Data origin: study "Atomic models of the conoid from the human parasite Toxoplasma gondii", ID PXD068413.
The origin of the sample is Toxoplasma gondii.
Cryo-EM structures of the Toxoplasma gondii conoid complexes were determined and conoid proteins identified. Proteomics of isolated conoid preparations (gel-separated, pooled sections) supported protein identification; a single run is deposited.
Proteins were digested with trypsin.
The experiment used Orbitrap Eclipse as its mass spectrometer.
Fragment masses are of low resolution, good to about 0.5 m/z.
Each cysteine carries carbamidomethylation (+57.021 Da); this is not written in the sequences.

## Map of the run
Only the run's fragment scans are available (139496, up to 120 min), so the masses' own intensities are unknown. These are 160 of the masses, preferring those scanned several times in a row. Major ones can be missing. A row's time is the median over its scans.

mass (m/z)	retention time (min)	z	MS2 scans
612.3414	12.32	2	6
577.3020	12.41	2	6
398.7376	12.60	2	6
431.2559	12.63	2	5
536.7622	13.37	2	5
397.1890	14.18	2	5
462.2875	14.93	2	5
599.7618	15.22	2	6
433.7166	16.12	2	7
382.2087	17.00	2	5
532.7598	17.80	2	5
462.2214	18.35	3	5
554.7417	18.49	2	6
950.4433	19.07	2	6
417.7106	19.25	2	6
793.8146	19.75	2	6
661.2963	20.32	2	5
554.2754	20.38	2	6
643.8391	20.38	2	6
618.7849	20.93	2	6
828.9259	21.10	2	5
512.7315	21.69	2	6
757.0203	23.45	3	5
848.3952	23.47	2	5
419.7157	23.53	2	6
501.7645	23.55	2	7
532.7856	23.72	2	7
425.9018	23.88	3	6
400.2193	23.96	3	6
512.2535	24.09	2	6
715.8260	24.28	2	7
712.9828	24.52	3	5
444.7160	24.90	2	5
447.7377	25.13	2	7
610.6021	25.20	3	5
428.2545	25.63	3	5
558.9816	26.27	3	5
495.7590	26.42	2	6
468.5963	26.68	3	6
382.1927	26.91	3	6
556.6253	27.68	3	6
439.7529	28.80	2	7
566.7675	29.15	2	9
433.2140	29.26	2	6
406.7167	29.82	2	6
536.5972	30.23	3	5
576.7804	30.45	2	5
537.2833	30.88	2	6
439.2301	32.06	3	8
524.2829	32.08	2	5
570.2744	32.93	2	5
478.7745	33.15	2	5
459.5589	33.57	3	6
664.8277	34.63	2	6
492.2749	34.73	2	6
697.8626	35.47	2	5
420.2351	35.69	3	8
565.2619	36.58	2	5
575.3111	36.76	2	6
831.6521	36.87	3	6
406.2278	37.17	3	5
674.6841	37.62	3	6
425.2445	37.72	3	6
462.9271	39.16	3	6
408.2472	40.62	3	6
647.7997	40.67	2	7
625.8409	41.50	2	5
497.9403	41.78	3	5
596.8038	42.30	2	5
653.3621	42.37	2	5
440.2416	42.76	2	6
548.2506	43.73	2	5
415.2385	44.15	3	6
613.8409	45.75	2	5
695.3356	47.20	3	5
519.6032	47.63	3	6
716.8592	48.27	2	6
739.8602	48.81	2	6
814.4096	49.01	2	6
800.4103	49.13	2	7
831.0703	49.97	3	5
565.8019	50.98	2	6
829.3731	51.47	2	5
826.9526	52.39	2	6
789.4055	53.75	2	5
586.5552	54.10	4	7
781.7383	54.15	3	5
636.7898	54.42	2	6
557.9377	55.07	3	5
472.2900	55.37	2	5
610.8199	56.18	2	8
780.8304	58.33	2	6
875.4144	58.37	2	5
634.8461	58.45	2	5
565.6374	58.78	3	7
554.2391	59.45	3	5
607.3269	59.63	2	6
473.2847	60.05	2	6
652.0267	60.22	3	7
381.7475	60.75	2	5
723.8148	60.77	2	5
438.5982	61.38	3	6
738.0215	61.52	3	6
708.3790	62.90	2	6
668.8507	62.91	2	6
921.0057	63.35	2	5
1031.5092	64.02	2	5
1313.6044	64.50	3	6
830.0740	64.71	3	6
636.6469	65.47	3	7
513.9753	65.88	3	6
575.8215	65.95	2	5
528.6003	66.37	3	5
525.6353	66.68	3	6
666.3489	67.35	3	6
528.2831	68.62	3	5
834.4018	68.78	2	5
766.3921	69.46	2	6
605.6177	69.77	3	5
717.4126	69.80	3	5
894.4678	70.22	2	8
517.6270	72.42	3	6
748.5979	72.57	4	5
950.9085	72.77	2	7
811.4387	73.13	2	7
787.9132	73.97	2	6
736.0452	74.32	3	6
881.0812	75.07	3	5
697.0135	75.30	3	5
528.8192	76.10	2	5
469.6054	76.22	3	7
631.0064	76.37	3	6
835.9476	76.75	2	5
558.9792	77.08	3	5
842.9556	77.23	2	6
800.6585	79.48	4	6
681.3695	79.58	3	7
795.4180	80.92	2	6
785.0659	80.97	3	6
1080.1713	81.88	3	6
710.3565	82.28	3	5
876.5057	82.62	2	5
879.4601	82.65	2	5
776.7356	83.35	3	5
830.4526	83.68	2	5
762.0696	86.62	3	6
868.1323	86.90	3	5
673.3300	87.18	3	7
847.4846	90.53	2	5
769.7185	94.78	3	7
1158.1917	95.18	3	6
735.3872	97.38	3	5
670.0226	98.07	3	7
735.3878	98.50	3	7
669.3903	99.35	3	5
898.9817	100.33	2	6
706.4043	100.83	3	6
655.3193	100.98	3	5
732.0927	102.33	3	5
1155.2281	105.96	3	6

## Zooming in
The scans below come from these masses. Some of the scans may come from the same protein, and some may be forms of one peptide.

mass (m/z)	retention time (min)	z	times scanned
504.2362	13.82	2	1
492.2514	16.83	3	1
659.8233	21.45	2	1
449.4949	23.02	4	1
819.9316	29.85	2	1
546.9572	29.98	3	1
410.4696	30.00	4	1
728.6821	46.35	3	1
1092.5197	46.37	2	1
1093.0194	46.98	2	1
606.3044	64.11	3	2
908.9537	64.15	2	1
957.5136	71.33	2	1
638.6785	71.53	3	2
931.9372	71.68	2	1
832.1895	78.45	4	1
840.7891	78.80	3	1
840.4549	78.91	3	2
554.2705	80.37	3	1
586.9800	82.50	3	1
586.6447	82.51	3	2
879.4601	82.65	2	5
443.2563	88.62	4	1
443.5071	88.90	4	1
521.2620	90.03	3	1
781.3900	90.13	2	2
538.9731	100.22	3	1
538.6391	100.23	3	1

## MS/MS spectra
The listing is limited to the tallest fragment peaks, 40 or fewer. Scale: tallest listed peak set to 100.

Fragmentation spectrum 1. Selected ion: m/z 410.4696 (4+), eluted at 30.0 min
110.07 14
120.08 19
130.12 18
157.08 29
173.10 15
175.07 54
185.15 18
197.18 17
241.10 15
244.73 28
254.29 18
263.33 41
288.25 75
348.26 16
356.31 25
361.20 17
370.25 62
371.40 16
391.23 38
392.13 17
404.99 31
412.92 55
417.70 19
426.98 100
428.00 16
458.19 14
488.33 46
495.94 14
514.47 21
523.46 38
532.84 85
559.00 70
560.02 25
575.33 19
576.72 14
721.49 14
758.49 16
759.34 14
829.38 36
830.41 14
Top candidate: RRPDLTLPDSPSER
Assignment confidence: firm, 99%
Source protein: Kinesin motor domain-containing protein (TGRH88_010760, A0A7J6KAC7)
Peak annotations: 157.08 is y1-H2O or b2^2+, 175.07 is y1, 244.73 is y4^2+, 263.33 is b4^2+, 288.25 is y5^2+, 370.25 is b6^2+, 391.23 is y3, 426.98 is b7^2+, 488.33 is y4, 532.84 is b9^2+, 575.33 is y5, 576.72 is b10^2+, 721.49 is b6-H2O

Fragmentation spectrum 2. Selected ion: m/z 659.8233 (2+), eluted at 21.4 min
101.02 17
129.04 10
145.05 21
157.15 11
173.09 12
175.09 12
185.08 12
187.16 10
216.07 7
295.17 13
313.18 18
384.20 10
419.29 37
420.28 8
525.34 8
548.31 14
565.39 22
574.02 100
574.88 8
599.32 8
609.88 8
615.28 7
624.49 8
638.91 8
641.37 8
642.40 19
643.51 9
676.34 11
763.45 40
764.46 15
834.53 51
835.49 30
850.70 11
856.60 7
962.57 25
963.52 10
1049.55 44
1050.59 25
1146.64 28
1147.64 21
Top candidate: TAPSQASQEPFR
Assignment confidence: firm, 99%
Source protein: Kinesin motor domain-containing protein (TGRH88_010760, A0A7J6KAC7)
Peak annotations: 145.05 is a2, 157.15 is y1-H2O, 173.09 is b2, 175.09 is y1, 419.29 is y3, 420.28 is y3 isotope, 525.34 is y9^2+, 548.31 is y4, 574.02 is y10^2+, 615.28 is a7, 676.34 is y5, 763.45 is y6, 764.46 is y6 isotope, 834.53 is y7, 835.49 is y7 isotope, 962.57 is y8, 963.52 is y8 isotope, 1049.55 is y9, 1050.59 is y9 isotope, 1146.64 is y10, 1147.64 is y10 isotope

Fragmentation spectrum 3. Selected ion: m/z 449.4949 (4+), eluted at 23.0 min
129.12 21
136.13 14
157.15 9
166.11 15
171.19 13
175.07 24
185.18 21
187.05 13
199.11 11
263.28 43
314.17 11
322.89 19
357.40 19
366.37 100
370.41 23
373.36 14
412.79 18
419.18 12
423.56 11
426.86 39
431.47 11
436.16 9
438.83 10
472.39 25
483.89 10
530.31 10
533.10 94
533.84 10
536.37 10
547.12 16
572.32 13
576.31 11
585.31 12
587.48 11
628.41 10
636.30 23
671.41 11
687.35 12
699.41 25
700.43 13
Compared with scan 1, the neutral mass is about 156.10 Da heavier. Shared peaks include that scan's b4^2+, b6^2+, b7^2+, b9^2+, b10^2+ and y1. Moved by the same mass, divided by the ion's charge: that scan's y4^2+ to 322.89 (y5^2+ here), y5^2+ to 366.37 (y6^2+ here).
Top candidate: RRPDLTLPDSPSERR
Assignment confidence: firm, 99%
Source protein: Kinesin motor domain-containing protein (TGRH88_010760, A0A7J6KAC7)
Peak annotations: 129.12 is a1, 157.15 is y1-H2O or b2^2+, 175.07 is y1, 263.28 is b4^2+, 322.89 is y5^2+, 366.37 is y6^2+, 370.41 is b6^2+, 426.86 is b7^2+, 472.39 is y8^2+, 530.31 is y4-NH3, 533.10 is b9^2+, 547.12 is y4 or y14^3+, 576.31 is b10^2+

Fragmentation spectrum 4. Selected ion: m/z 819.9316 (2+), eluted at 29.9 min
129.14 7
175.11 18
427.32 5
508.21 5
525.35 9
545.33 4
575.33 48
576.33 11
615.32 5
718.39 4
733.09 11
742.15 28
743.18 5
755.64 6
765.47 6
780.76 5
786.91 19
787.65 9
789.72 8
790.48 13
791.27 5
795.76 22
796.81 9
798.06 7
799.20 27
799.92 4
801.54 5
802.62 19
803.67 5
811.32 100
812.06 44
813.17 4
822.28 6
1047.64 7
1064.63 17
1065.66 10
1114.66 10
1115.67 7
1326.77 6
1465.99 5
Top candidate: RRPDLTLPDSPSER
Assignment confidence: firm, 99%
Source protein: Kinesin motor domain-containing protein (TGRH88_010760, A0A7J6KAC7)
Peak annotations: 129.14 is a1, 175.11 is y1, 508.21 is b4-NH3, 525.35 is b4, 575.33 is y5, 576.33 is y5 isotope, 615.32 is y11^2+, 733.09 is b13^2+ or y13-H2O^2+, 742.15 is y13^2+, 811.32 is parent-H2O^2+, 1047.64 is b9-NH3, 1064.63 is b9, 1065.66 is b9 isotope, 1114.66 is y10, 1115.67 is y10 isotope, 1326.77 is y12

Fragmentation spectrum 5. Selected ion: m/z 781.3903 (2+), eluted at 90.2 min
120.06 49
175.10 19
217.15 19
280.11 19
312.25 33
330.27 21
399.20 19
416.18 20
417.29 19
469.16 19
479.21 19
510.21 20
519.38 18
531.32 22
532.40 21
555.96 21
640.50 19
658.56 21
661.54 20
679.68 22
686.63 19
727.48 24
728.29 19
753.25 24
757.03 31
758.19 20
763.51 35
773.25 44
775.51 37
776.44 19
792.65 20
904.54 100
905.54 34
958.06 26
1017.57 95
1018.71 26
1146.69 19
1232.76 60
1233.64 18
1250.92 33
Top candidate: DTLSQLEEDLTAAR
Assignment confidence: firm, 99%
Source protein: Kinesin motor domain-containing protein (TGRH88_010760, A0A7J6KAC7)
Peak annotations: 175.10 is y1, 217.15 is b2, 312.25 is b3-H2O, 330.27 is b3, 399.20 is b4-H2O, 417.29 is b4, 531.32 is y5, 640.50 is b6-H2O, 658.56 is b6, 775.51 is y7, 776.44 is y7 isotope, 904.54 is y8, 905.54 is y8 isotope, 1017.57 is y9, 1018.71 is y9 isotope, 1232.76 is y11, 1233.64 is y11 isotope

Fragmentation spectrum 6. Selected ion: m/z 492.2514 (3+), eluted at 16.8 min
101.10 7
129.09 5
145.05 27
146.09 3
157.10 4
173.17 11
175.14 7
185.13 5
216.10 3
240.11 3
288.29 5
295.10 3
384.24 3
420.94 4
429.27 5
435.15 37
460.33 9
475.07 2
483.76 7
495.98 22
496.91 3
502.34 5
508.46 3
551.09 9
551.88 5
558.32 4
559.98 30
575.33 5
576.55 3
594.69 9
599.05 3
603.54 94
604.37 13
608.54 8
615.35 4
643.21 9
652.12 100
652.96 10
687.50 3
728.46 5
Compared with scan 2, the neutral mass is about 156.10 Da heavier. Shared peaks include that scan's b2 and y1. Shifted by that mass, divided by the ion's charge: that scan's y3 to 575.33 (y4 here), y9^2+ to 603.54 (y10^2+ here), y10^2+ to 652.12 (y11^2+ here).
Top candidate: TAPSQASQEPFRR
Assignment confidence: firm, 99%
Source protein: Kinesin motor domain-containing protein (TGRH88_010760, A0A7J6KAC7)
Peak annotations: 145.05 is a2, 173.17 is b2, 175.14 is y1, 288.29 is y4^2+, 435.15 is y11^3+, 460.33 is y7^2+ or y3-H2O, 495.98 is y8^2+, 551.09 is y9-H2O^2+ or y9-NH3^2+, 558.32 is y4-NH3, 559.98 is y9^2+, 575.33 is y4, 594.69 is y10-H2O^2+ or y10-NH3^2+, 603.54 is y10^2+, 643.21 is b7, 652.12 is y11^2+

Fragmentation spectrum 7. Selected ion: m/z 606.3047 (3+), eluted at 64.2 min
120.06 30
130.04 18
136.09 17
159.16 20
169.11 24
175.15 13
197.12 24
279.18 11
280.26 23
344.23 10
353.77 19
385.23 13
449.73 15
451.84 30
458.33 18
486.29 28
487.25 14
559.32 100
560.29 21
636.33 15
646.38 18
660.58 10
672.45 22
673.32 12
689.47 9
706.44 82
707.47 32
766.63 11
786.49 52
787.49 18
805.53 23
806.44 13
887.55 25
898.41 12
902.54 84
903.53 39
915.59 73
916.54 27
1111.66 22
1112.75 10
Top candidate: RDLTWNEPVFPESAR
Assignment confidence: firm, 99%
Source protein: Kinesin motor domain-containing protein (TGRH88_010760, A0A7J6KAC7)
Peak annotations: 120.06 is imm(F), 159.16 is imm(W), 175.15 is y1, 280.26 is y5^2+, 353.77 is y6^2+, 385.23 is b3, 451.84 is y8^2+, 458.33 is b7^2+ or a4, 486.29 is b4, 559.32 is y5, 560.29 is y5 isotope, 672.45 is b5, 673.32 is b5 isotope, 689.47 is y6-NH3, 706.44 is y6, 707.47 is y6 isotope, 786.49 is b6 or b13^2+, 805.53 is y7, 806.44 is y7 isotope, 902.54 is y8, 903.53 is y8 isotope, 915.59 is b7, 916.54 is b7 isotope, 1111.66 is b9, 1112.75 is b9 isotope

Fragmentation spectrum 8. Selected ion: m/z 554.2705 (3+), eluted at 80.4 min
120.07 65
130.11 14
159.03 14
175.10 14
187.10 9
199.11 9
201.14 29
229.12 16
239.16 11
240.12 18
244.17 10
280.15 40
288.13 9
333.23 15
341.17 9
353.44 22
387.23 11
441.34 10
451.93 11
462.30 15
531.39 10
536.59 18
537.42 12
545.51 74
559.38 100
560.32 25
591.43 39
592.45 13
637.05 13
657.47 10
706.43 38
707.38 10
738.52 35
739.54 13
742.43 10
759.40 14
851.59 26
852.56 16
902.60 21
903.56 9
Compared with scan 7, this peptide measures about 156.10 Da lighter. Recurring here: scan 7's y1, y5, y5^2+, y6, y8 and y8^2+. Moved by the same mass: scan 7's b3 to 229.12 (b2 here), b7 to 759.40 (b6 here).
Top candidate: DLTWNEPVFPESAR
Assignment confidence: firm, 99%
Source protein: Kinesin motor domain-containing protein (TGRH88_010760, A0A7J6KAC7)
Peak annotations: 120.07 is imm(F), 159.03 is imm(W), 175.10 is y1, 201.14 is a2, 229.12 is b2, 280.15 is y5^2+, 333.23 is y3, 451.93 is y8^2+, 462.30 is y4, 559.38 is y5, 560.32 is y5 isotope, 591.43 is b10-H2O^2+, 657.47 is y11-H2O^2+, 706.43 is y6, 707.38 is y6 isotope, 742.43 is b6-NH3, 759.40 is b6, 902.60 is y8, 903.56 is y8 isotope

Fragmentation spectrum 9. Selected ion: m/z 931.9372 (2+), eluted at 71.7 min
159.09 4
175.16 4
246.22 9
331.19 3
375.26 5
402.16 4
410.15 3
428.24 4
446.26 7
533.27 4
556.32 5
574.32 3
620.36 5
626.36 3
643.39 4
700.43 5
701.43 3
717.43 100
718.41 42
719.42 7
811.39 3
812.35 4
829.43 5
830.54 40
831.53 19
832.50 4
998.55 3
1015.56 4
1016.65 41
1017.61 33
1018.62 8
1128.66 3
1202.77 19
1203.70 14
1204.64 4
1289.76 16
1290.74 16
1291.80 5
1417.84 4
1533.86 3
Top candidate: ATGTDQSWWLPSSAEAR
Assignment confidence: firm, 99%
Source protein: Kinesin motor domain-containing protein (TGRH88_010760, A0A7J6KAC7)
Peak annotations: 159.09 is imm(W), 175.16 is y1, 246.22 is y2, 331.19 is b4, 375.26 is y3, 428.24 is b5-H2O, 533.27 is y5, 556.32 is b6-H2O, 574.32 is b6, 620.36 is y6, 643.39 is b7-H2O, 717.43 is y7, 718.41 is y7 isotope, 829.43 is b8-H2O, 830.54 is y8, 831.53 is y8 isotope, 998.55 is y9-H2O, 1015.56 is b9-H2O, 1016.65 is y9, 1017.61 is y9 isotope, 1128.66 is b10-H2O, 1202.77 is y10, 1203.70 is y10 isotope, 1289.76 is y11, 1290.74 is y11 isotope

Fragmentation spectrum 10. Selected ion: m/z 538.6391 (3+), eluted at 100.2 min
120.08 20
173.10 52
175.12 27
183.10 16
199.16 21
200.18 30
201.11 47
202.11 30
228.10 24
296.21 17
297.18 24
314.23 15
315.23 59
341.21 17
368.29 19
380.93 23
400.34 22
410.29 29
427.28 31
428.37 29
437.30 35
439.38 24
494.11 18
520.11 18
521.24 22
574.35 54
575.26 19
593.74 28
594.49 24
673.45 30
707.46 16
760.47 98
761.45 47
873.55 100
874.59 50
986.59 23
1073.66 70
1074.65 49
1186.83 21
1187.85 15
Top candidate: LSNLLSILSVFHDR
Assignment confidence: firm, 99%
Source protein: Kinesin motor domain-containing protein (TGRH88_010760, A0A7J6KAC7)
Peak annotations: 120.08 is imm(F), 173.10 is a2, 175.12 is y1, 183.10 is b2-H2O, 201.11 is b2, 297.18 is b3-H2O, 315.23 is b3, 380.93 is y6^2+, 400.34 is a4, 410.29 is b4-H2O or y3-NH3, 427.28 is y3, 437.30 is y7^2+, 494.11 is y8^2+, 521.24 is b10^2+, 574.35 is y4, 575.26 is y4 isotope, 673.45 is y5, 707.46 is y12^2+, 760.47 is y6, 761.45 is y6 isotope, 873.55 is y7, 874.59 is y7 isotope, 986.59 is y8, 1073.66 is y9, 1074.65 is y9 isotope, 1186.83 is y10

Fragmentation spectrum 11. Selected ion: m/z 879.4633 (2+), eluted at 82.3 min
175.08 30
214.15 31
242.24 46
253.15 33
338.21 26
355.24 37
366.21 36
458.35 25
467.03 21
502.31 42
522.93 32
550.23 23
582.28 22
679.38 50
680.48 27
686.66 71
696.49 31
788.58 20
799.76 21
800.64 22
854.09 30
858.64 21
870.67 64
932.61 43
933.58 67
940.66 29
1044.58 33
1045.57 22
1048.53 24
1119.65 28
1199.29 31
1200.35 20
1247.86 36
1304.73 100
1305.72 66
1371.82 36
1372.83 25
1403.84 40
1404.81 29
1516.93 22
Top candidate: QILVGGAADWSVLEGSR
Assignment confidence: firm, 98%
Source protein: Kinesin motor domain-containing protein (TGRH88_010760, A0A7J6KAC7)
Peak annotations: 175.08 is y1, 214.15 is a2, 242.24 is b2, 338.21 is b3-NH3, 355.24 is b3, 458.35 is y8-H2O^2+, 870.67 is parent-H2O^2+, 933.58 is y8, 1048.53 is y9, 1119.65 is y10, 1247.86 is y12, 1304.73 is y13, 1305.72 is y13 isotope, 1403.84 is y14, 1404.81 is y14 isotope, 1516.93 is y15

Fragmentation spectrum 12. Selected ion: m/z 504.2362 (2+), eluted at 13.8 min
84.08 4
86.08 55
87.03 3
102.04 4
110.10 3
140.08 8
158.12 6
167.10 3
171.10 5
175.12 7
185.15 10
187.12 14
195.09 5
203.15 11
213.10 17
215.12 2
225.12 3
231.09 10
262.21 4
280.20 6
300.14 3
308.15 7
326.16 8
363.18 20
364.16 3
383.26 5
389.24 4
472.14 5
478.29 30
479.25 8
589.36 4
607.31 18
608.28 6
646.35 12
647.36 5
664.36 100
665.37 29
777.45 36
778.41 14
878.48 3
Top candidate: ETLGEDTSR
Assignment confidence: firm, 99%
Source protein: Kinesin motor domain-containing protein (TGRH88_010760, A0A7J6KAC7)
Peak annotations: 86.08 is imm(L/I), 102.04 is a1, 158.12 is y1-NH3, 175.12 is y1, 203.15 is a2, 213.10 is b2-H2O, 231.09 is b2, 262.21 is y2, 326.16 is b3-H2O, 363.18 is y3, 364.16 is y3 isotope, 383.26 is b4-H2O, 389.24 is y7^2+, 478.29 is y4, 479.25 is y4 isotope, 589.36 is y5-H2O, 607.31 is y5, 608.28 is y5 isotope, 646.35 is y6-H2O, 664.36 is y6, 665.37 is y6 isotope, 777.45 is y7, 778.41 is y7 isotope, 878.48 is y8

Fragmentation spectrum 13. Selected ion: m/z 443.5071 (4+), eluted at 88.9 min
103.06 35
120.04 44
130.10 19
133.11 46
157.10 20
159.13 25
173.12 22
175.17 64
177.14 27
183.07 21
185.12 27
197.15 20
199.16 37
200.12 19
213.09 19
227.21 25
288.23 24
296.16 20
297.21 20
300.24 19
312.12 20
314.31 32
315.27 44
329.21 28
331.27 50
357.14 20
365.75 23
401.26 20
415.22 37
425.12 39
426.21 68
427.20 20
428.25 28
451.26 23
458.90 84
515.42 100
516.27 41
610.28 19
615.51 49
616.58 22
Top candidate: LSNLLSILSVFHDRR via the M+1 peak
Assignment confidence: firm, 99%
Source protein: Kinesin motor domain-containing protein (TGRH88_010760, A0A7J6KAC7)
Peak annotations: 120.04 is imm(F), 173.12 is a2, 175.17 is y1, 183.07 is b2-H2O, 315.27 is b3, 331.27 is y2, 365.75 is y5^2+, 415.22 is y6^2+, 458.90 is y7^2+, 515.42 is y8^2+, 615.51 is y10^2+

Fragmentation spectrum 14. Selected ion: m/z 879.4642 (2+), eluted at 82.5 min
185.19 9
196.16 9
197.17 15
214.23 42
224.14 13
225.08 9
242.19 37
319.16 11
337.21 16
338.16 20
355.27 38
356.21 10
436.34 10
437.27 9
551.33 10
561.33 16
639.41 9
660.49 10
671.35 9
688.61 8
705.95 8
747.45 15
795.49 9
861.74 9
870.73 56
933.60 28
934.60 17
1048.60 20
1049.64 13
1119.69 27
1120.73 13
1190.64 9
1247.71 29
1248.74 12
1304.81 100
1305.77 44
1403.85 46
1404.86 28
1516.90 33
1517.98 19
Same precursor as scan 11 and at about the same time. The peaks in common include that scan's b3, y8, y9, y10, y12, y13, y14 and y15.
Top candidate: QILVGGAADWSVLEGSR
Assignment confidence: firm, 99%
Source protein: Kinesin motor domain-containing protein (TGRH88_010760, A0A7J6KAC7)
Peak annotations: 214.23 is a2, 224.14 is b2-H2O, 242.19 is b2, 319.16 is y3, 337.21 is b3-H2O, 338.16 is b3-NH3, 355.27 is b3, 356.21 is b3 isotope, 436.34 is b4-H2O, 551.33 is b6-NH3, 561.33 is y5, 639.41 is b7, 660.49 is y6, 747.45 is y7, 870.73 is parent-H2O^2+, 933.60 is y8, 934.60 is y8 isotope, 1048.60 is y9, 1049.64 is y9 isotope, 1119.69 is y10, 1120.73 is y10 isotope, 1190.64 is y11, 1247.71 is y12, 1248.74 is y12 isotope, 1304.81 is y13, 1305.77 is y13 isotope, 1403.85 is y14, 1404.86 is y14 isotope, 1516.90 is y15, 1517.98 is y15 isotope

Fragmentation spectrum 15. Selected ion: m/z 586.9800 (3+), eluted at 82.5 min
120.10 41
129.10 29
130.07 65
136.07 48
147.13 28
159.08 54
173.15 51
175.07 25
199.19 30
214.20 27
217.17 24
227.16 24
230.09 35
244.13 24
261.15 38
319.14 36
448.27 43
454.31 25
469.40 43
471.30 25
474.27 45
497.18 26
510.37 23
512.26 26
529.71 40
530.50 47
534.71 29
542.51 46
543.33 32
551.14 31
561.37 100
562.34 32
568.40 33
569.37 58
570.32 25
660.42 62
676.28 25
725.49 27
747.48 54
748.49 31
Top candidate: QILVGGAADWSVLEGSR via the M+1 peak
Assignment confidence: firm, 99%
Source protein: Kinesin motor domain-containing protein (TGRH88_010760, A0A7J6KAC7)
Peak annotations: 159.08 is imm(W), 175.07 is y1, 214.20 is a2, 319.14 is y3, 448.27 is y4, 454.31 is b4, 561.37 is y5, 562.34 is y5 isotope, 568.40 is b6, 660.42 is y6, 747.48 is y7, 748.49 is y7 isotope

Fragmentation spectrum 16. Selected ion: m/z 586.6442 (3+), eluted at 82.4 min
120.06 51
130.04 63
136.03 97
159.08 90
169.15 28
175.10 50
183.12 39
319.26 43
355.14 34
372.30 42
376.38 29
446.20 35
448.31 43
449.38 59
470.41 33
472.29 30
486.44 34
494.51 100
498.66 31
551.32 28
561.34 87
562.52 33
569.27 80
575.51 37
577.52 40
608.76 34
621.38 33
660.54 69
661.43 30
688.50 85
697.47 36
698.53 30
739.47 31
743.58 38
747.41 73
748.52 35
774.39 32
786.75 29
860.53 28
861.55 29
The same neutral mass as scan 14, at another charge and at about the same time. Shared peaks include that scan's b3, y3, y5, y6 and y7.
Top candidate: QILVGGAADWSVLEGSR
Assignment confidence: good, 90%
Source protein: Kinesin motor domain-containing protein (TGRH88_010760, A0A7J6KAC7)
Peak annotations: 159.08 is imm(W), 175.10 is y1, 319.26 is y3, 355.14 is b3, 448.31 is y4, 551.32 is b6-NH3 or y10-H2O^2+, 561.34 is y5, 562.52 is y5 isotope, 660.54 is y6, 661.43 is y6 isotope, 747.41 is y7, 748.52 is y7 isotope

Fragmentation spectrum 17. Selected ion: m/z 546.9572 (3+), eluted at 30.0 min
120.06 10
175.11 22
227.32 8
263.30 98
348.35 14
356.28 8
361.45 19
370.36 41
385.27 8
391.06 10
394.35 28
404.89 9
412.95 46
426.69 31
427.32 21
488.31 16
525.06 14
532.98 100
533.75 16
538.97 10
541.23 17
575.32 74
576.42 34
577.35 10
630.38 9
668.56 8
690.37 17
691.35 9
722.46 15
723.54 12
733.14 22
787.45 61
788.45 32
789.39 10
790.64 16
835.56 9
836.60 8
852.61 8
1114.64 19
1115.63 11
The same neutral mass as scan 1, at another charge and at about the same time. Shared peaks include that scan's b4^2+, b6^2+, b7^2+, b9^2+, y1, y4 and y5.
Top candidate: RRPDLTLPDSPSER
Assignment confidence: firm, 99%
Source protein: Kinesin motor domain-containing protein (TGRH88_010760, A0A7J6KAC7)
Peak annotations: 175.11 is y1, 263.30 is b4^2+, 370.36 is b6^2+, 394.35 is y7^2+, 426.69 is b7^2+, 488.31 is y4, 532.98 is b9^2+, 541.23 is parent-H2O^3+, 575.32 is y5, 668.56 is b12^2+, 690.37 is y6, 691.35 is y6 isotope, 722.46 is b6-NH3, 733.14 is b13^2+ or y13-H2O^2+, 787.45 is y7, 788.45 is y7 isotope, 835.56 is b7-NH3, 852.61 is b7, 1114.64 is y10, 1115.63 is y10 isotope

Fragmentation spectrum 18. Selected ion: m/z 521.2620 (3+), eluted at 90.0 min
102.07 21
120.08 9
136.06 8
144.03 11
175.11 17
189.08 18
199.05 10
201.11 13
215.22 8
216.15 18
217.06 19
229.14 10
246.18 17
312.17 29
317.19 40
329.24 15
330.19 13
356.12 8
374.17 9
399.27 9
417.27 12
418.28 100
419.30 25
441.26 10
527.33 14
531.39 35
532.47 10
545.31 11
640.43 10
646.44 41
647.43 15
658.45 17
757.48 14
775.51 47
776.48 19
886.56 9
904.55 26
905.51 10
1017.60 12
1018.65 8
Same neutral mass as scan 5, in a different charge state and at about the same time. The peaks in common include that scan's b2, b4, b6, y1, y5, y7, y8 and y9.
Top candidate: DTLSQLEEDLTAAR
Assignment confidence: firm, 99%
Source protein: Kinesin motor domain-containing protein (TGRH88_010760, A0A7J6KAC7)
Peak annotations: 175.11 is y1, 189.08 is a2, 199.05 is b2-H2O, 217.06 is b2, 229.14 is y2-NH3, 246.18 is y2, 312.17 is b3-H2O, 317.19 is y3, 399.27 is b4-H2O, 417.27 is b4, 418.28 is y4, 419.30 is y4 isotope, 527.33 is b5-H2O, 531.39 is y5, 532.47 is y5 isotope, 545.31 is b5, 640.43 is b6-H2O, 646.44 is y6, 647.43 is y6 isotope, 658.45 is b6, 757.48 is y7-H2O, 775.51 is y7, 776.48 is y7 isotope, 904.55 is y8, 905.51 is y8 isotope, 1017.60 is y9, 1018.65 is y9 isotope

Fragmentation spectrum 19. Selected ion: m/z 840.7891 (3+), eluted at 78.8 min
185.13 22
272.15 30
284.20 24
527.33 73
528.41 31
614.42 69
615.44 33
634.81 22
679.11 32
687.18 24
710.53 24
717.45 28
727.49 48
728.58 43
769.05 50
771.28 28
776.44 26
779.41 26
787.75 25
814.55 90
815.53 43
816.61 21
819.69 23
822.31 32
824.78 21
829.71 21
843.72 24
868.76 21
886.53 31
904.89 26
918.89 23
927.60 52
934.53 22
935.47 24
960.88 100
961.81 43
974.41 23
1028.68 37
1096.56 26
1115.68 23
Top candidate: ASPNPHLTALLSTSTTLSLSPASPR via the M+1 peak
Assignment confidence: good, 90%
Source protein: Kinesin motor domain-containing protein (TGRH88_010760, A0A7J6KAC7)
Peak annotations: 272.15 is y2, 527.33 is y5, 528.41 is y5 isotope, 614.42 is y6, 615.44 is y6 isotope, 687.18 is b14-H2O^2+, 710.53 is y7-NH3, 717.45 is b7, 727.49 is y7, 814.55 is y8, 815.53 is y8 isotope, 927.60 is y9, 1028.68 is y10, 1115.68 is b11

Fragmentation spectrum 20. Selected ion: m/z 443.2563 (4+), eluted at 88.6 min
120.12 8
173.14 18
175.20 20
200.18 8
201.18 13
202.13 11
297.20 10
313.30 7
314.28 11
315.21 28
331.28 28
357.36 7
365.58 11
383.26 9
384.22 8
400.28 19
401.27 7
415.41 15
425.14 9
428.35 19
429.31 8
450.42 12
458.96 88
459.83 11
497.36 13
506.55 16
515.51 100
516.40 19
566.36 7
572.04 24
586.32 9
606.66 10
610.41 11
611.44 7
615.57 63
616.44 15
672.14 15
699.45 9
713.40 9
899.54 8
Relative to scan 10, this peptide measures about 156.10 Da heavier. Shared peaks include scan 10's b2, b3 and y1. Moved by the same mass, divided by the ion's charge: scan 10's y6^2+ to 458.96 (y7^2+ here), y7^2+ to 515.51 (y8^2+ here), y8^2+ to 572.04 (y9^2+ here).
Top candidate: LSNLLSILSVFHDRR
Assignment confidence: firm, 99%
Source protein: Kinesin motor domain-containing protein (TGRH88_010760, A0A7J6KAC7)
Peak annotations: 120.12 is imm(F), 173.14 is a2, 175.20 is y1, 201.18 is b2, 297.20 is b3-H2O, 313.30 is y2-H2O, 314.28 is y2-NH3, 315.21 is b3, 331.28 is y2, 400.28 is a4, 415.41 is y6^2+, 458.96 is y7^2+, 515.51 is y8^2+, 566.36 is y4-NH3, 572.04 is y9^2+, 610.41 is b6-H2O, 615.57 is y10^2+, 672.14 is y11^2+, 713.40 is y5-NH3, 899.54 is y7-NH3

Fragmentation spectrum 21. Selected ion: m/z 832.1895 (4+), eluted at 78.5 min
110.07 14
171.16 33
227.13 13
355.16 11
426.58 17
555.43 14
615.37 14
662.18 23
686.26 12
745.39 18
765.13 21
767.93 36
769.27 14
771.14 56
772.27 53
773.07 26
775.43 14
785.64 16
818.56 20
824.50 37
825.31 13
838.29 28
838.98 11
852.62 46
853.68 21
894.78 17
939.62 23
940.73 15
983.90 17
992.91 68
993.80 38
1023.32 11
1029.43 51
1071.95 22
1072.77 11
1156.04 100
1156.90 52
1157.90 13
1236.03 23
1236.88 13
Top candidate: VAAPEGAFLCPASAPVLHSSSSLHSPTVAVLPR
Assignment confidence: good, 90%
Source protein: Kinesin motor domain-containing protein (TGRH88_010760, A0A7J6KAC7)
Peak annotations: 110.07 is imm(H), 171.16 is b2, 555.43 is y5, 662.18 is y19^3+, 771.14 is y23^3+, 824.50 is y24^3+, 838.29 is y16^2+, 852.62 is y8, 853.68 is y8 isotope, 894.78 is y17^2+, 939.62 is y9, 940.73 is y9 isotope, 992.91 is y19^2+, 1071.95 is y21^2+, 1156.04 is y23^2+, 1236.03 is y24^2+

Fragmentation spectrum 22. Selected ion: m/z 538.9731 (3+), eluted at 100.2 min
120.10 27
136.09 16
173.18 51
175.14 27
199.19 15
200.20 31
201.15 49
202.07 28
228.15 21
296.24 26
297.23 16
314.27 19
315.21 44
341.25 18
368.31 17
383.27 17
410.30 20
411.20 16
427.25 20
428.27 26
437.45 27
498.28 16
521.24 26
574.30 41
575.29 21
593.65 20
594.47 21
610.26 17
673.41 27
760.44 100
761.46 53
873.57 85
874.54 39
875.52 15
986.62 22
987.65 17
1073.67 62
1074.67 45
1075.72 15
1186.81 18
Top candidate: LSNLLSILSVFHDR via the M+1 peak
Assignment confidence: firm, 99%
Source protein: Kinesin motor domain-containing protein (TGRH88_010760, A0A7J6KAC7)
Peak annotations: 120.10 is imm(F), 173.18 is a2, 175.14 is y1, 201.15 is b2, 315.21 is b3, 410.30 is b4-H2O, 427.25 is y3, 428.27 is b4, 437.45 is y7^2+, 521.24 is b10^2+, 574.30 is y4, 575.29 is y4 isotope, 673.41 is y5, 760.44 is y6, 761.46 is y6 isotope, 873.57 is y7, 874.54 is y7 isotope, 986.62 is y8, 987.65 is y8 isotope, 1073.67 is y9, 1074.67 is y9 isotope, 1186.81 is y10

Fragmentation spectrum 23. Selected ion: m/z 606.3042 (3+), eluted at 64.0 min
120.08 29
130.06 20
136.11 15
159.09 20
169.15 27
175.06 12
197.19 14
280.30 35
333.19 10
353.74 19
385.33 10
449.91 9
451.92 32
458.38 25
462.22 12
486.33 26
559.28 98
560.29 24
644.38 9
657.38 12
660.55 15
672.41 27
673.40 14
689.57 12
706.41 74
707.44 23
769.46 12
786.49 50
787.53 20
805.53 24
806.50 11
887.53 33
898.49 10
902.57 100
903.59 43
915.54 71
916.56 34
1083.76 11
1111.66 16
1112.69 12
Same precursor as scan 7 and at about the same time. The peaks in common include scan 7's y1, y5, y5^2+, y6, y6^2+, y7, y8 and y8^2+.
Top candidate: RDLTWNEPVFPESAR
Assignment confidence: firm, 99%
Source protein: Kinesin motor domain-containing protein (TGRH88_010760, A0A7J6KAC7)
Peak annotations: 120.08 is imm(F), 159.09 is imm(W), 175.06 is y1, 280.30 is y5^2+, 333.19 is y3, 353.74 is y6^2+, 385.33 is b3, 451.92 is y8^2+, 458.38 is b7^2+ or a4, 462.22 is y4, 486.33 is b4, 559.28 is y5, 560.29 is y5 isotope, 657.38 is y11-H2O^2+, 672.41 is b5, 673.40 is b5 isotope, 706.41 is y6, 707.44 is y6 isotope, 769.46 is b6-NH3, 786.49 is b6 or b13^2+, 805.53 is y7, 806.50 is y7 isotope, 898.49 is b7-NH3, 902.57 is y8, 903.59 is y8 isotope, 915.54 is b7, 916.56 is b7 isotope, 1111.66 is b9, 1112.69 is b9 isotope

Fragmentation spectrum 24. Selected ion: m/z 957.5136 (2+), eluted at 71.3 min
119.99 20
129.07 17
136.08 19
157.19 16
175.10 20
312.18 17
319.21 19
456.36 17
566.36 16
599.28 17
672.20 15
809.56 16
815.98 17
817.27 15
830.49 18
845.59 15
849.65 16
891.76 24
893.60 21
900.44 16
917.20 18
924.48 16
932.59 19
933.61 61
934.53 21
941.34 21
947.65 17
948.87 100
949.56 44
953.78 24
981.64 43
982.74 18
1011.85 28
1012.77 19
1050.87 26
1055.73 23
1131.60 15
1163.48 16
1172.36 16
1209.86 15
Top candidate: RQILVGGAADWSVLEGSR
Assignment confidence: tentative, 60%
Not ruled out: anything else (tentative, 40%)
Source protein: Kinesin motor domain-containing protein (TGRH88_010760, A0A7J6KAC7), if the peptide is right
Peak annotations: 129.07 is a1, 157.19 is y1-H2O, 175.10 is y1, 319.21 is y3, 849.65 is b9-NH3, 933.61 is y8, 934.53 is y8 isotope, 948.87 is parent-H2O^2+, 981.64 is b10, 982.74 is b10 isotope

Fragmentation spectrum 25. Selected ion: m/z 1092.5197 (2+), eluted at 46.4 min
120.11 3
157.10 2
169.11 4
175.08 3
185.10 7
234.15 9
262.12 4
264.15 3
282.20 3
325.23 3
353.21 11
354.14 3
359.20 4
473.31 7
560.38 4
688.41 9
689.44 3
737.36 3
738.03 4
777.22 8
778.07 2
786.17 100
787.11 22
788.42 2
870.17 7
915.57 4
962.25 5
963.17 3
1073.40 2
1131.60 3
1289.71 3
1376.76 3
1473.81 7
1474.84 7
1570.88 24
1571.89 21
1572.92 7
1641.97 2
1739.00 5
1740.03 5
Top candidate: NFPSPAPPSGTSEQVGASPSNR
Assignment confidence: firm, 99%
Source protein: Kinesin motor domain-containing protein (TGRH88_010760, A0A7J6KAC7)
Peak annotations: 120.11 is imm(F), 175.08 is y1, 234.15 is a2, 262.12 is b2, 473.31 is y4, 560.38 is y5, 688.41 is y7, 689.44 is y7 isotope, 737.36 is y15^2+, 786.17 is y16^2+, 870.17 is y18^2+, 915.57 is y9, 962.25 is y20^2+, 1131.60 is y11, 1289.71 is y13, 1376.76 is y14, 1473.81 is y15, 1474.84 is y15 isotope, 1570.88 is y16, 1571.89 is y16 isotope, 1641.97 is y17, 1739.00 is y18, 1740.03 is y18 isotope

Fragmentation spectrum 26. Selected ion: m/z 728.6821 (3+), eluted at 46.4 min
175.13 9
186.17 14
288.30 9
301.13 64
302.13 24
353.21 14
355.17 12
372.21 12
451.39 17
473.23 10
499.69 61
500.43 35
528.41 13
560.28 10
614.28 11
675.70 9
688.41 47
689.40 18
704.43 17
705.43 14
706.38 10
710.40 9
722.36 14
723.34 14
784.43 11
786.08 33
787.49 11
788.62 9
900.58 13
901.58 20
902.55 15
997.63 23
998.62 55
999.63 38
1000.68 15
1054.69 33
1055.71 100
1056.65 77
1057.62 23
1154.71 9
Same neutral mass as scan 25, at another charge and at about the same time. Recurring here: scan 25's y1, y4, y5, y7 and y16^2+.
Top candidate: NFPSPAPPSGTSEQVGASPSNR
Assignment confidence: good, 90%
Source protein: Kinesin motor domain-containing protein (TGRH88_010760, A0A7J6KAC7)
Peak annotations: 175.13 is y1, 473.23 is y4, 560.28 is y5, 614.28 is b6, 688.41 is y7, 689.40 is y7 isotope, 786.08 is y16^2+, 787.49 is y8

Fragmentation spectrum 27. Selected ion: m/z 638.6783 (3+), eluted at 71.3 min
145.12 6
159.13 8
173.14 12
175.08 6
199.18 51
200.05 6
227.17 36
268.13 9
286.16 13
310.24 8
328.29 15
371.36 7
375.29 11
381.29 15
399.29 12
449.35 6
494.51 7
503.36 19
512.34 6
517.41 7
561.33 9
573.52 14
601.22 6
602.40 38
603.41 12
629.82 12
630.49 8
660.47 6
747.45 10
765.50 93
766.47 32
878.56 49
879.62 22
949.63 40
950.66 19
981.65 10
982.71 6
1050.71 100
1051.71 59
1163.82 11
Relative to scan 14, this peptide measures about 156.10 Da heavier. Shared peaks include that scan's y5, y6 and y7.
Top candidate: RQILVGGAADWSVLEGSR
Assignment confidence: good, 90%
Source protein: Kinesin motor domain-containing protein (TGRH88_010760, A0A7J6KAC7)
Peak annotations: 159.13 is imm(W), 175.08 is y1, 268.13 is b2-NH3, 381.29 is b3-NH3, 561.33 is y5, 660.47 is y6, 747.45 is y7, 981.65 is b10, 982.71 is b10 isotope

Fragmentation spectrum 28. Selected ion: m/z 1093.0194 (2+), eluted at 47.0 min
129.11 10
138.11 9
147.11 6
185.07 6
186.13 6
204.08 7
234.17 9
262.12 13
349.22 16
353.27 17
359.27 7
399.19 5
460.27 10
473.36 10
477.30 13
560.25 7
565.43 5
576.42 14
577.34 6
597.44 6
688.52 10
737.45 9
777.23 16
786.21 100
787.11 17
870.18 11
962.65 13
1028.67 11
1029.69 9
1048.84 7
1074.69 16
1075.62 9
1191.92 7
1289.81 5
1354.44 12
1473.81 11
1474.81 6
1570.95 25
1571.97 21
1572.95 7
Top candidate: NFPSPAPPSGTSEQVGASPSNR via the M+1 peak
Assignment confidence: good, 90%
Source protein: Kinesin motor domain-containing protein (TGRH88_010760, A0A7J6KAC7)
Peak annotations: 234.17 is a2, 262.12 is b2, 473.36 is y4, 560.25 is y5, 597.44 is b6-NH3, 688.52 is y7, 737.45 is y15^2+, 777.23 is y16-H2O^2+, 786.21 is y16^2+, 870.18 is y18^2+, 1289.81 is y13, 1473.81 is y15, 1474.81 is y15 isotope, 1570.95 is y16, 1571.97 is y16 isotope

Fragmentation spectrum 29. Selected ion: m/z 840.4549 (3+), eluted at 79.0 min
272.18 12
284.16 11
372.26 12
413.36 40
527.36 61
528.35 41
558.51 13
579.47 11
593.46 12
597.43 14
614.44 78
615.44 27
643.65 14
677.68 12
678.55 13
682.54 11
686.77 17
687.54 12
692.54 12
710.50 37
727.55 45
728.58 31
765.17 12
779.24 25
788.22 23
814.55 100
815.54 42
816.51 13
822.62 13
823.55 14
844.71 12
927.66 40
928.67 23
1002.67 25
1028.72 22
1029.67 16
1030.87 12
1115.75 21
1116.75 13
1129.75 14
Top candidate: ASPNPHLTALLSTSTTLSLSPASPR
Assignment confidence: good, 90%
Source protein: Kinesin motor domain-containing protein (TGRH88_010760, A0A7J6KAC7)
Peak annotations: 272.18 is y2, 413.36 is y4-NH3, 527.36 is y5, 558.51 is b11^2+, 597.43 is y6-NH3, 614.44 is y6, 615.44 is y6 isotope, 643.65 is b13-H2O^2+, 710.50 is y7-NH3, 727.55 is y7, 788.22 is b16-H2O^2+ or y23^3+, 814.55 is y8, 815.54 is y8 isotope, 844.71 is b17-H2O^2+, 927.66 is y9, 928.67 is y9 isotope, 1002.67 is b10, 1028.72 is y10, 1029.67 is y10 isotope, 1115.75 is b11, 1116.75 is b11 isotope, 1129.75 is y11

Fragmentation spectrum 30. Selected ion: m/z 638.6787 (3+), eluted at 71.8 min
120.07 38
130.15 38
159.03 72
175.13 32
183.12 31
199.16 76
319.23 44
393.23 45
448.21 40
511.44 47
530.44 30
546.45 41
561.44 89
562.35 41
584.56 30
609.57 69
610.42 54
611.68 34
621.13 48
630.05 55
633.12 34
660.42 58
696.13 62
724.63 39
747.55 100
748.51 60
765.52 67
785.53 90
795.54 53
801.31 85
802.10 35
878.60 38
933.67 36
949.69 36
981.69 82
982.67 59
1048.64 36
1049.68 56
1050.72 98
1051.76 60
The same precursor as scan 27 and at about the same time. Shared peaks include that scan's b10, y1, y5, y6 and y7.
Top candidate: RQILVGGAADWSVLEGSR
Assignment confidence: firm, 99%
Source protein: Kinesin motor domain-containing protein (TGRH88_010760, A0A7J6KAC7)
Peak annotations: 159.03 is imm(W), 175.13 is y1, 319.23 is y3, 448.21 is y4, 511.44 is b4, 561.44 is y5, 562.35 is y5 isotope, 584.56 is b11^2+, 633.12 is parent-H2O^3+, 660.42 is y6, 747.55 is y7, 748.51 is y7 isotope, 795.54 is b8, 933.67 is y8, 981.69 is b10, 982.67 is b10 isotope, 1048.64 is y9

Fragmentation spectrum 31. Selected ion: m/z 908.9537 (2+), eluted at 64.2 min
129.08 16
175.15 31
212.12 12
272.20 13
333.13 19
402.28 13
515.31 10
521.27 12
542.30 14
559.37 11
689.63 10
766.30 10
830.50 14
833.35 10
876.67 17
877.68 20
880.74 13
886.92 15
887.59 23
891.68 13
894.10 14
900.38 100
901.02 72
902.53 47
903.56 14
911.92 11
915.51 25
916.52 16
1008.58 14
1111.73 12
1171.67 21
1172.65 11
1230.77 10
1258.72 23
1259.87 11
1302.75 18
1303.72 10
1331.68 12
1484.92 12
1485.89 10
The same neutral mass as scan 7, in a different charge state and at about the same time. Recurring here: that scan's b7, b9, y1, y5 and y8.
Top candidate: RDLTWNEPVFPESAR
Assignment confidence: firm, 99%
Source protein: Kinesin motor domain-containing protein (TGRH88_010760, A0A7J6KAC7)
Peak annotations: 129.08 is a1, 175.15 is y1, 272.20 is b2, 333.13 is y3, 542.30 is y5-NH3, 559.37 is y5, 900.38 is parent-H2O^2+, 902.53 is y8, 903.56 is y8 isotope, 915.51 is b7, 916.52 is b7 isotope, 1111.73 is b9, 1258.72 is b10, 1259.87 is b10 isotope, 1331.68 is y11, 1484.92 is b12, 1485.89 is b12 isotope

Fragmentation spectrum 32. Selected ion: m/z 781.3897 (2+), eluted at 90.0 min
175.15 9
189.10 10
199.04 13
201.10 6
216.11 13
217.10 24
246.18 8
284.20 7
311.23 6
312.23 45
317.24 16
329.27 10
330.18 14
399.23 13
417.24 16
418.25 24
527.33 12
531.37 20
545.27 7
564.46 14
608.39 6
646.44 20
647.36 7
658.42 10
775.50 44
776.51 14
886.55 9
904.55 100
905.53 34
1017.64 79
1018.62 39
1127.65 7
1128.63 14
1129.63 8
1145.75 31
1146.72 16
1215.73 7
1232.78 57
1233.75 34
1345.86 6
The same neutral mass as scan 18, in a different charge state and at about the same time. The peaks in common include that scan's y2, y3, y4, y5, y6, y7, y8 and y9.
Top candidate: DTLSQLEEDLTAAR
Assignment confidence: firm, 99%
Source protein: Kinesin motor domain-containing protein (TGRH88_010760, A0A7J6KAC7)
Peak annotations: 175.15 is y1, 189.10 is a2, 199.04 is b2-H2O, 217.10 is b2, 246.18 is y2, 312.23 is b3-H2O, 317.24 is y3, 330.18 is b3, 399.23 is b4-H2O, 417.24 is b4, 418.25 is y4, 527.33 is b5-H2O, 531.37 is y5, 545.27 is b5, 564.46 is y10-H2O^2+, 646.44 is y6, 647.36 is y6 isotope, 658.42 is b6, 775.50 is y7, 776.51 is y7 isotope, 886.55 is y8-H2O, 904.55 is y8, 905.53 is y8 isotope, 1017.64 is y9, 1018.62 is y9 isotope, 1128.63 is y10-NH3, 1129.63 is y10-NH3 isotope, 1145.75 is y10, 1146.72 is y10 isotope, 1215.73 is y11-NH3, 1232.78 is y11, 1233.75 is y11 isotope, 1345.86 is y12

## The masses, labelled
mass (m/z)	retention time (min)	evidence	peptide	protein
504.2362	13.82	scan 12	ETLGEDTSR	Kinesin motor domain-containing protein (A0A7J6KAC7)
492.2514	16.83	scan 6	TAPSQASQEPFRR	Kinesin motor domain-containing protein (A0A7J6KAC7)
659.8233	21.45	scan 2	TAPSQASQEPFR	Kinesin motor domain-containing protein (A0A7J6KAC7)
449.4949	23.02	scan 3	RRPDLTLPDSPSERR	Kinesin motor domain-containing protein (A0A7J6KAC7)
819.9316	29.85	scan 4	RRPDLTLPDSPSER	Kinesin motor domain-containing protein (A0A7J6KAC7)
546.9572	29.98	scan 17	RRPDLTLPDSPSER	Kinesin motor domain-containing protein (A0A7J6KAC7)
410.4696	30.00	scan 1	RRPDLTLPDSPSER	Kinesin motor domain-containing protein (A0A7J6KAC7)
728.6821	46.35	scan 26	NFPSPAPPSGTSEQVGASPSNR	Kinesin motor domain-containing protein (A0A7J6KAC7)
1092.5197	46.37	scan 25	NFPSPAPPSGTSEQVGASPSNR	Kinesin motor domain-containing protein (A0A7J6KAC7)
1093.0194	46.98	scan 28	NFPSPAPPSGTSEQVGASPSNR via the M+1 peak	Kinesin motor domain-containing protein (A0A7J6KAC7)
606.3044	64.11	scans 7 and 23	RDLTWNEPVFPESAR	Kinesin motor domain-containing protein (A0A7J6KAC7)
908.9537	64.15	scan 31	RDLTWNEPVFPESAR	Kinesin motor domain-containing protein (A0A7J6KAC7)
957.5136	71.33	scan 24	RQILVGGAADWSVLEGSR (uncertain)	Kinesin motor domain-containing protein (A0A7J6KAC7), if the peptide is right
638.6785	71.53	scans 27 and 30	RQILVGGAADWSVLEGSR	Kinesin motor domain-containing protein (A0A7J6KAC7)
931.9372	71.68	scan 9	ATGTDQSWWLPSSAEAR	Kinesin motor domain-containing protein (A0A7J6KAC7)
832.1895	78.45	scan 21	VAAPEGAFLCPASAPVLHSSSSLHSPTVAVLPR	Kinesin motor domain-containing protein (A0A7J6KAC7)
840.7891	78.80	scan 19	ASPNPHLTALLSTSTTLSLSPASPR via the M+1 peak	Kinesin motor domain-containing protein (A0A7J6KAC7)
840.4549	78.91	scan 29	ASPNPHLTALLSTSTTLSLSPASPR	Kinesin motor domain-containing protein (A0A7J6KAC7)
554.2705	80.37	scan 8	DLTWNEPVFPESAR	Kinesin motor domain-containing protein (A0A7J6KAC7)
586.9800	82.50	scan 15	QILVGGAADWSVLEGSR via the M+1 peak	Kinesin motor domain-containing protein (A0A7J6KAC7)
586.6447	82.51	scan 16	QILVGGAADWSVLEGSR	Kinesin motor domain-containing protein (A0A7J6KAC7)
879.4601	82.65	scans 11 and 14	QILVGGAADWSVLEGSR	Kinesin motor domain-containing protein (A0A7J6KAC7)
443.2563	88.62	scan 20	LSNLLSILSVFHDRR	Kinesin motor domain-containing protein (A0A7J6KAC7)
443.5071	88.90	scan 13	LSNLLSILSVFHDRR via the M+1 peak	Kinesin motor domain-containing protein (A0A7J6KAC7)
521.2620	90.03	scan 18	DTLSQLEEDLTAAR	Kinesin motor domain-containing protein (A0A7J6KAC7)
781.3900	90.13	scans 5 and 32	DTLSQLEEDLTAAR	Kinesin motor domain-containing protein (A0A7J6KAC7)
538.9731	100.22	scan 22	LSNLLSILSVFHDR via the M+1 peak	Kinesin motor domain-containing protein (A0A7J6KAC7)
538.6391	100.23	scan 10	LSNLLSILSVFHDR	Kinesin motor domain-containing protein (A0A7J6KAC7)

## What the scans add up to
- Scans 1, 2, 3, 4, 5, 6, 7, 8, 9, 10, 11, 12, 13, 14, 15, 16, 17, 18, 19, 20, 21, 22, 23, 25, 26, 27, 28, 29, 30, 31 and 32: 16 peptides of Kinesin motor domain-containing protein (TGRH88_010760, A0A7J6KAC7). These scans cover residues 494-557, 561-598, 617-641, 650-704 and 751-763 of its 2410 residues. Scan 24 may belong here too.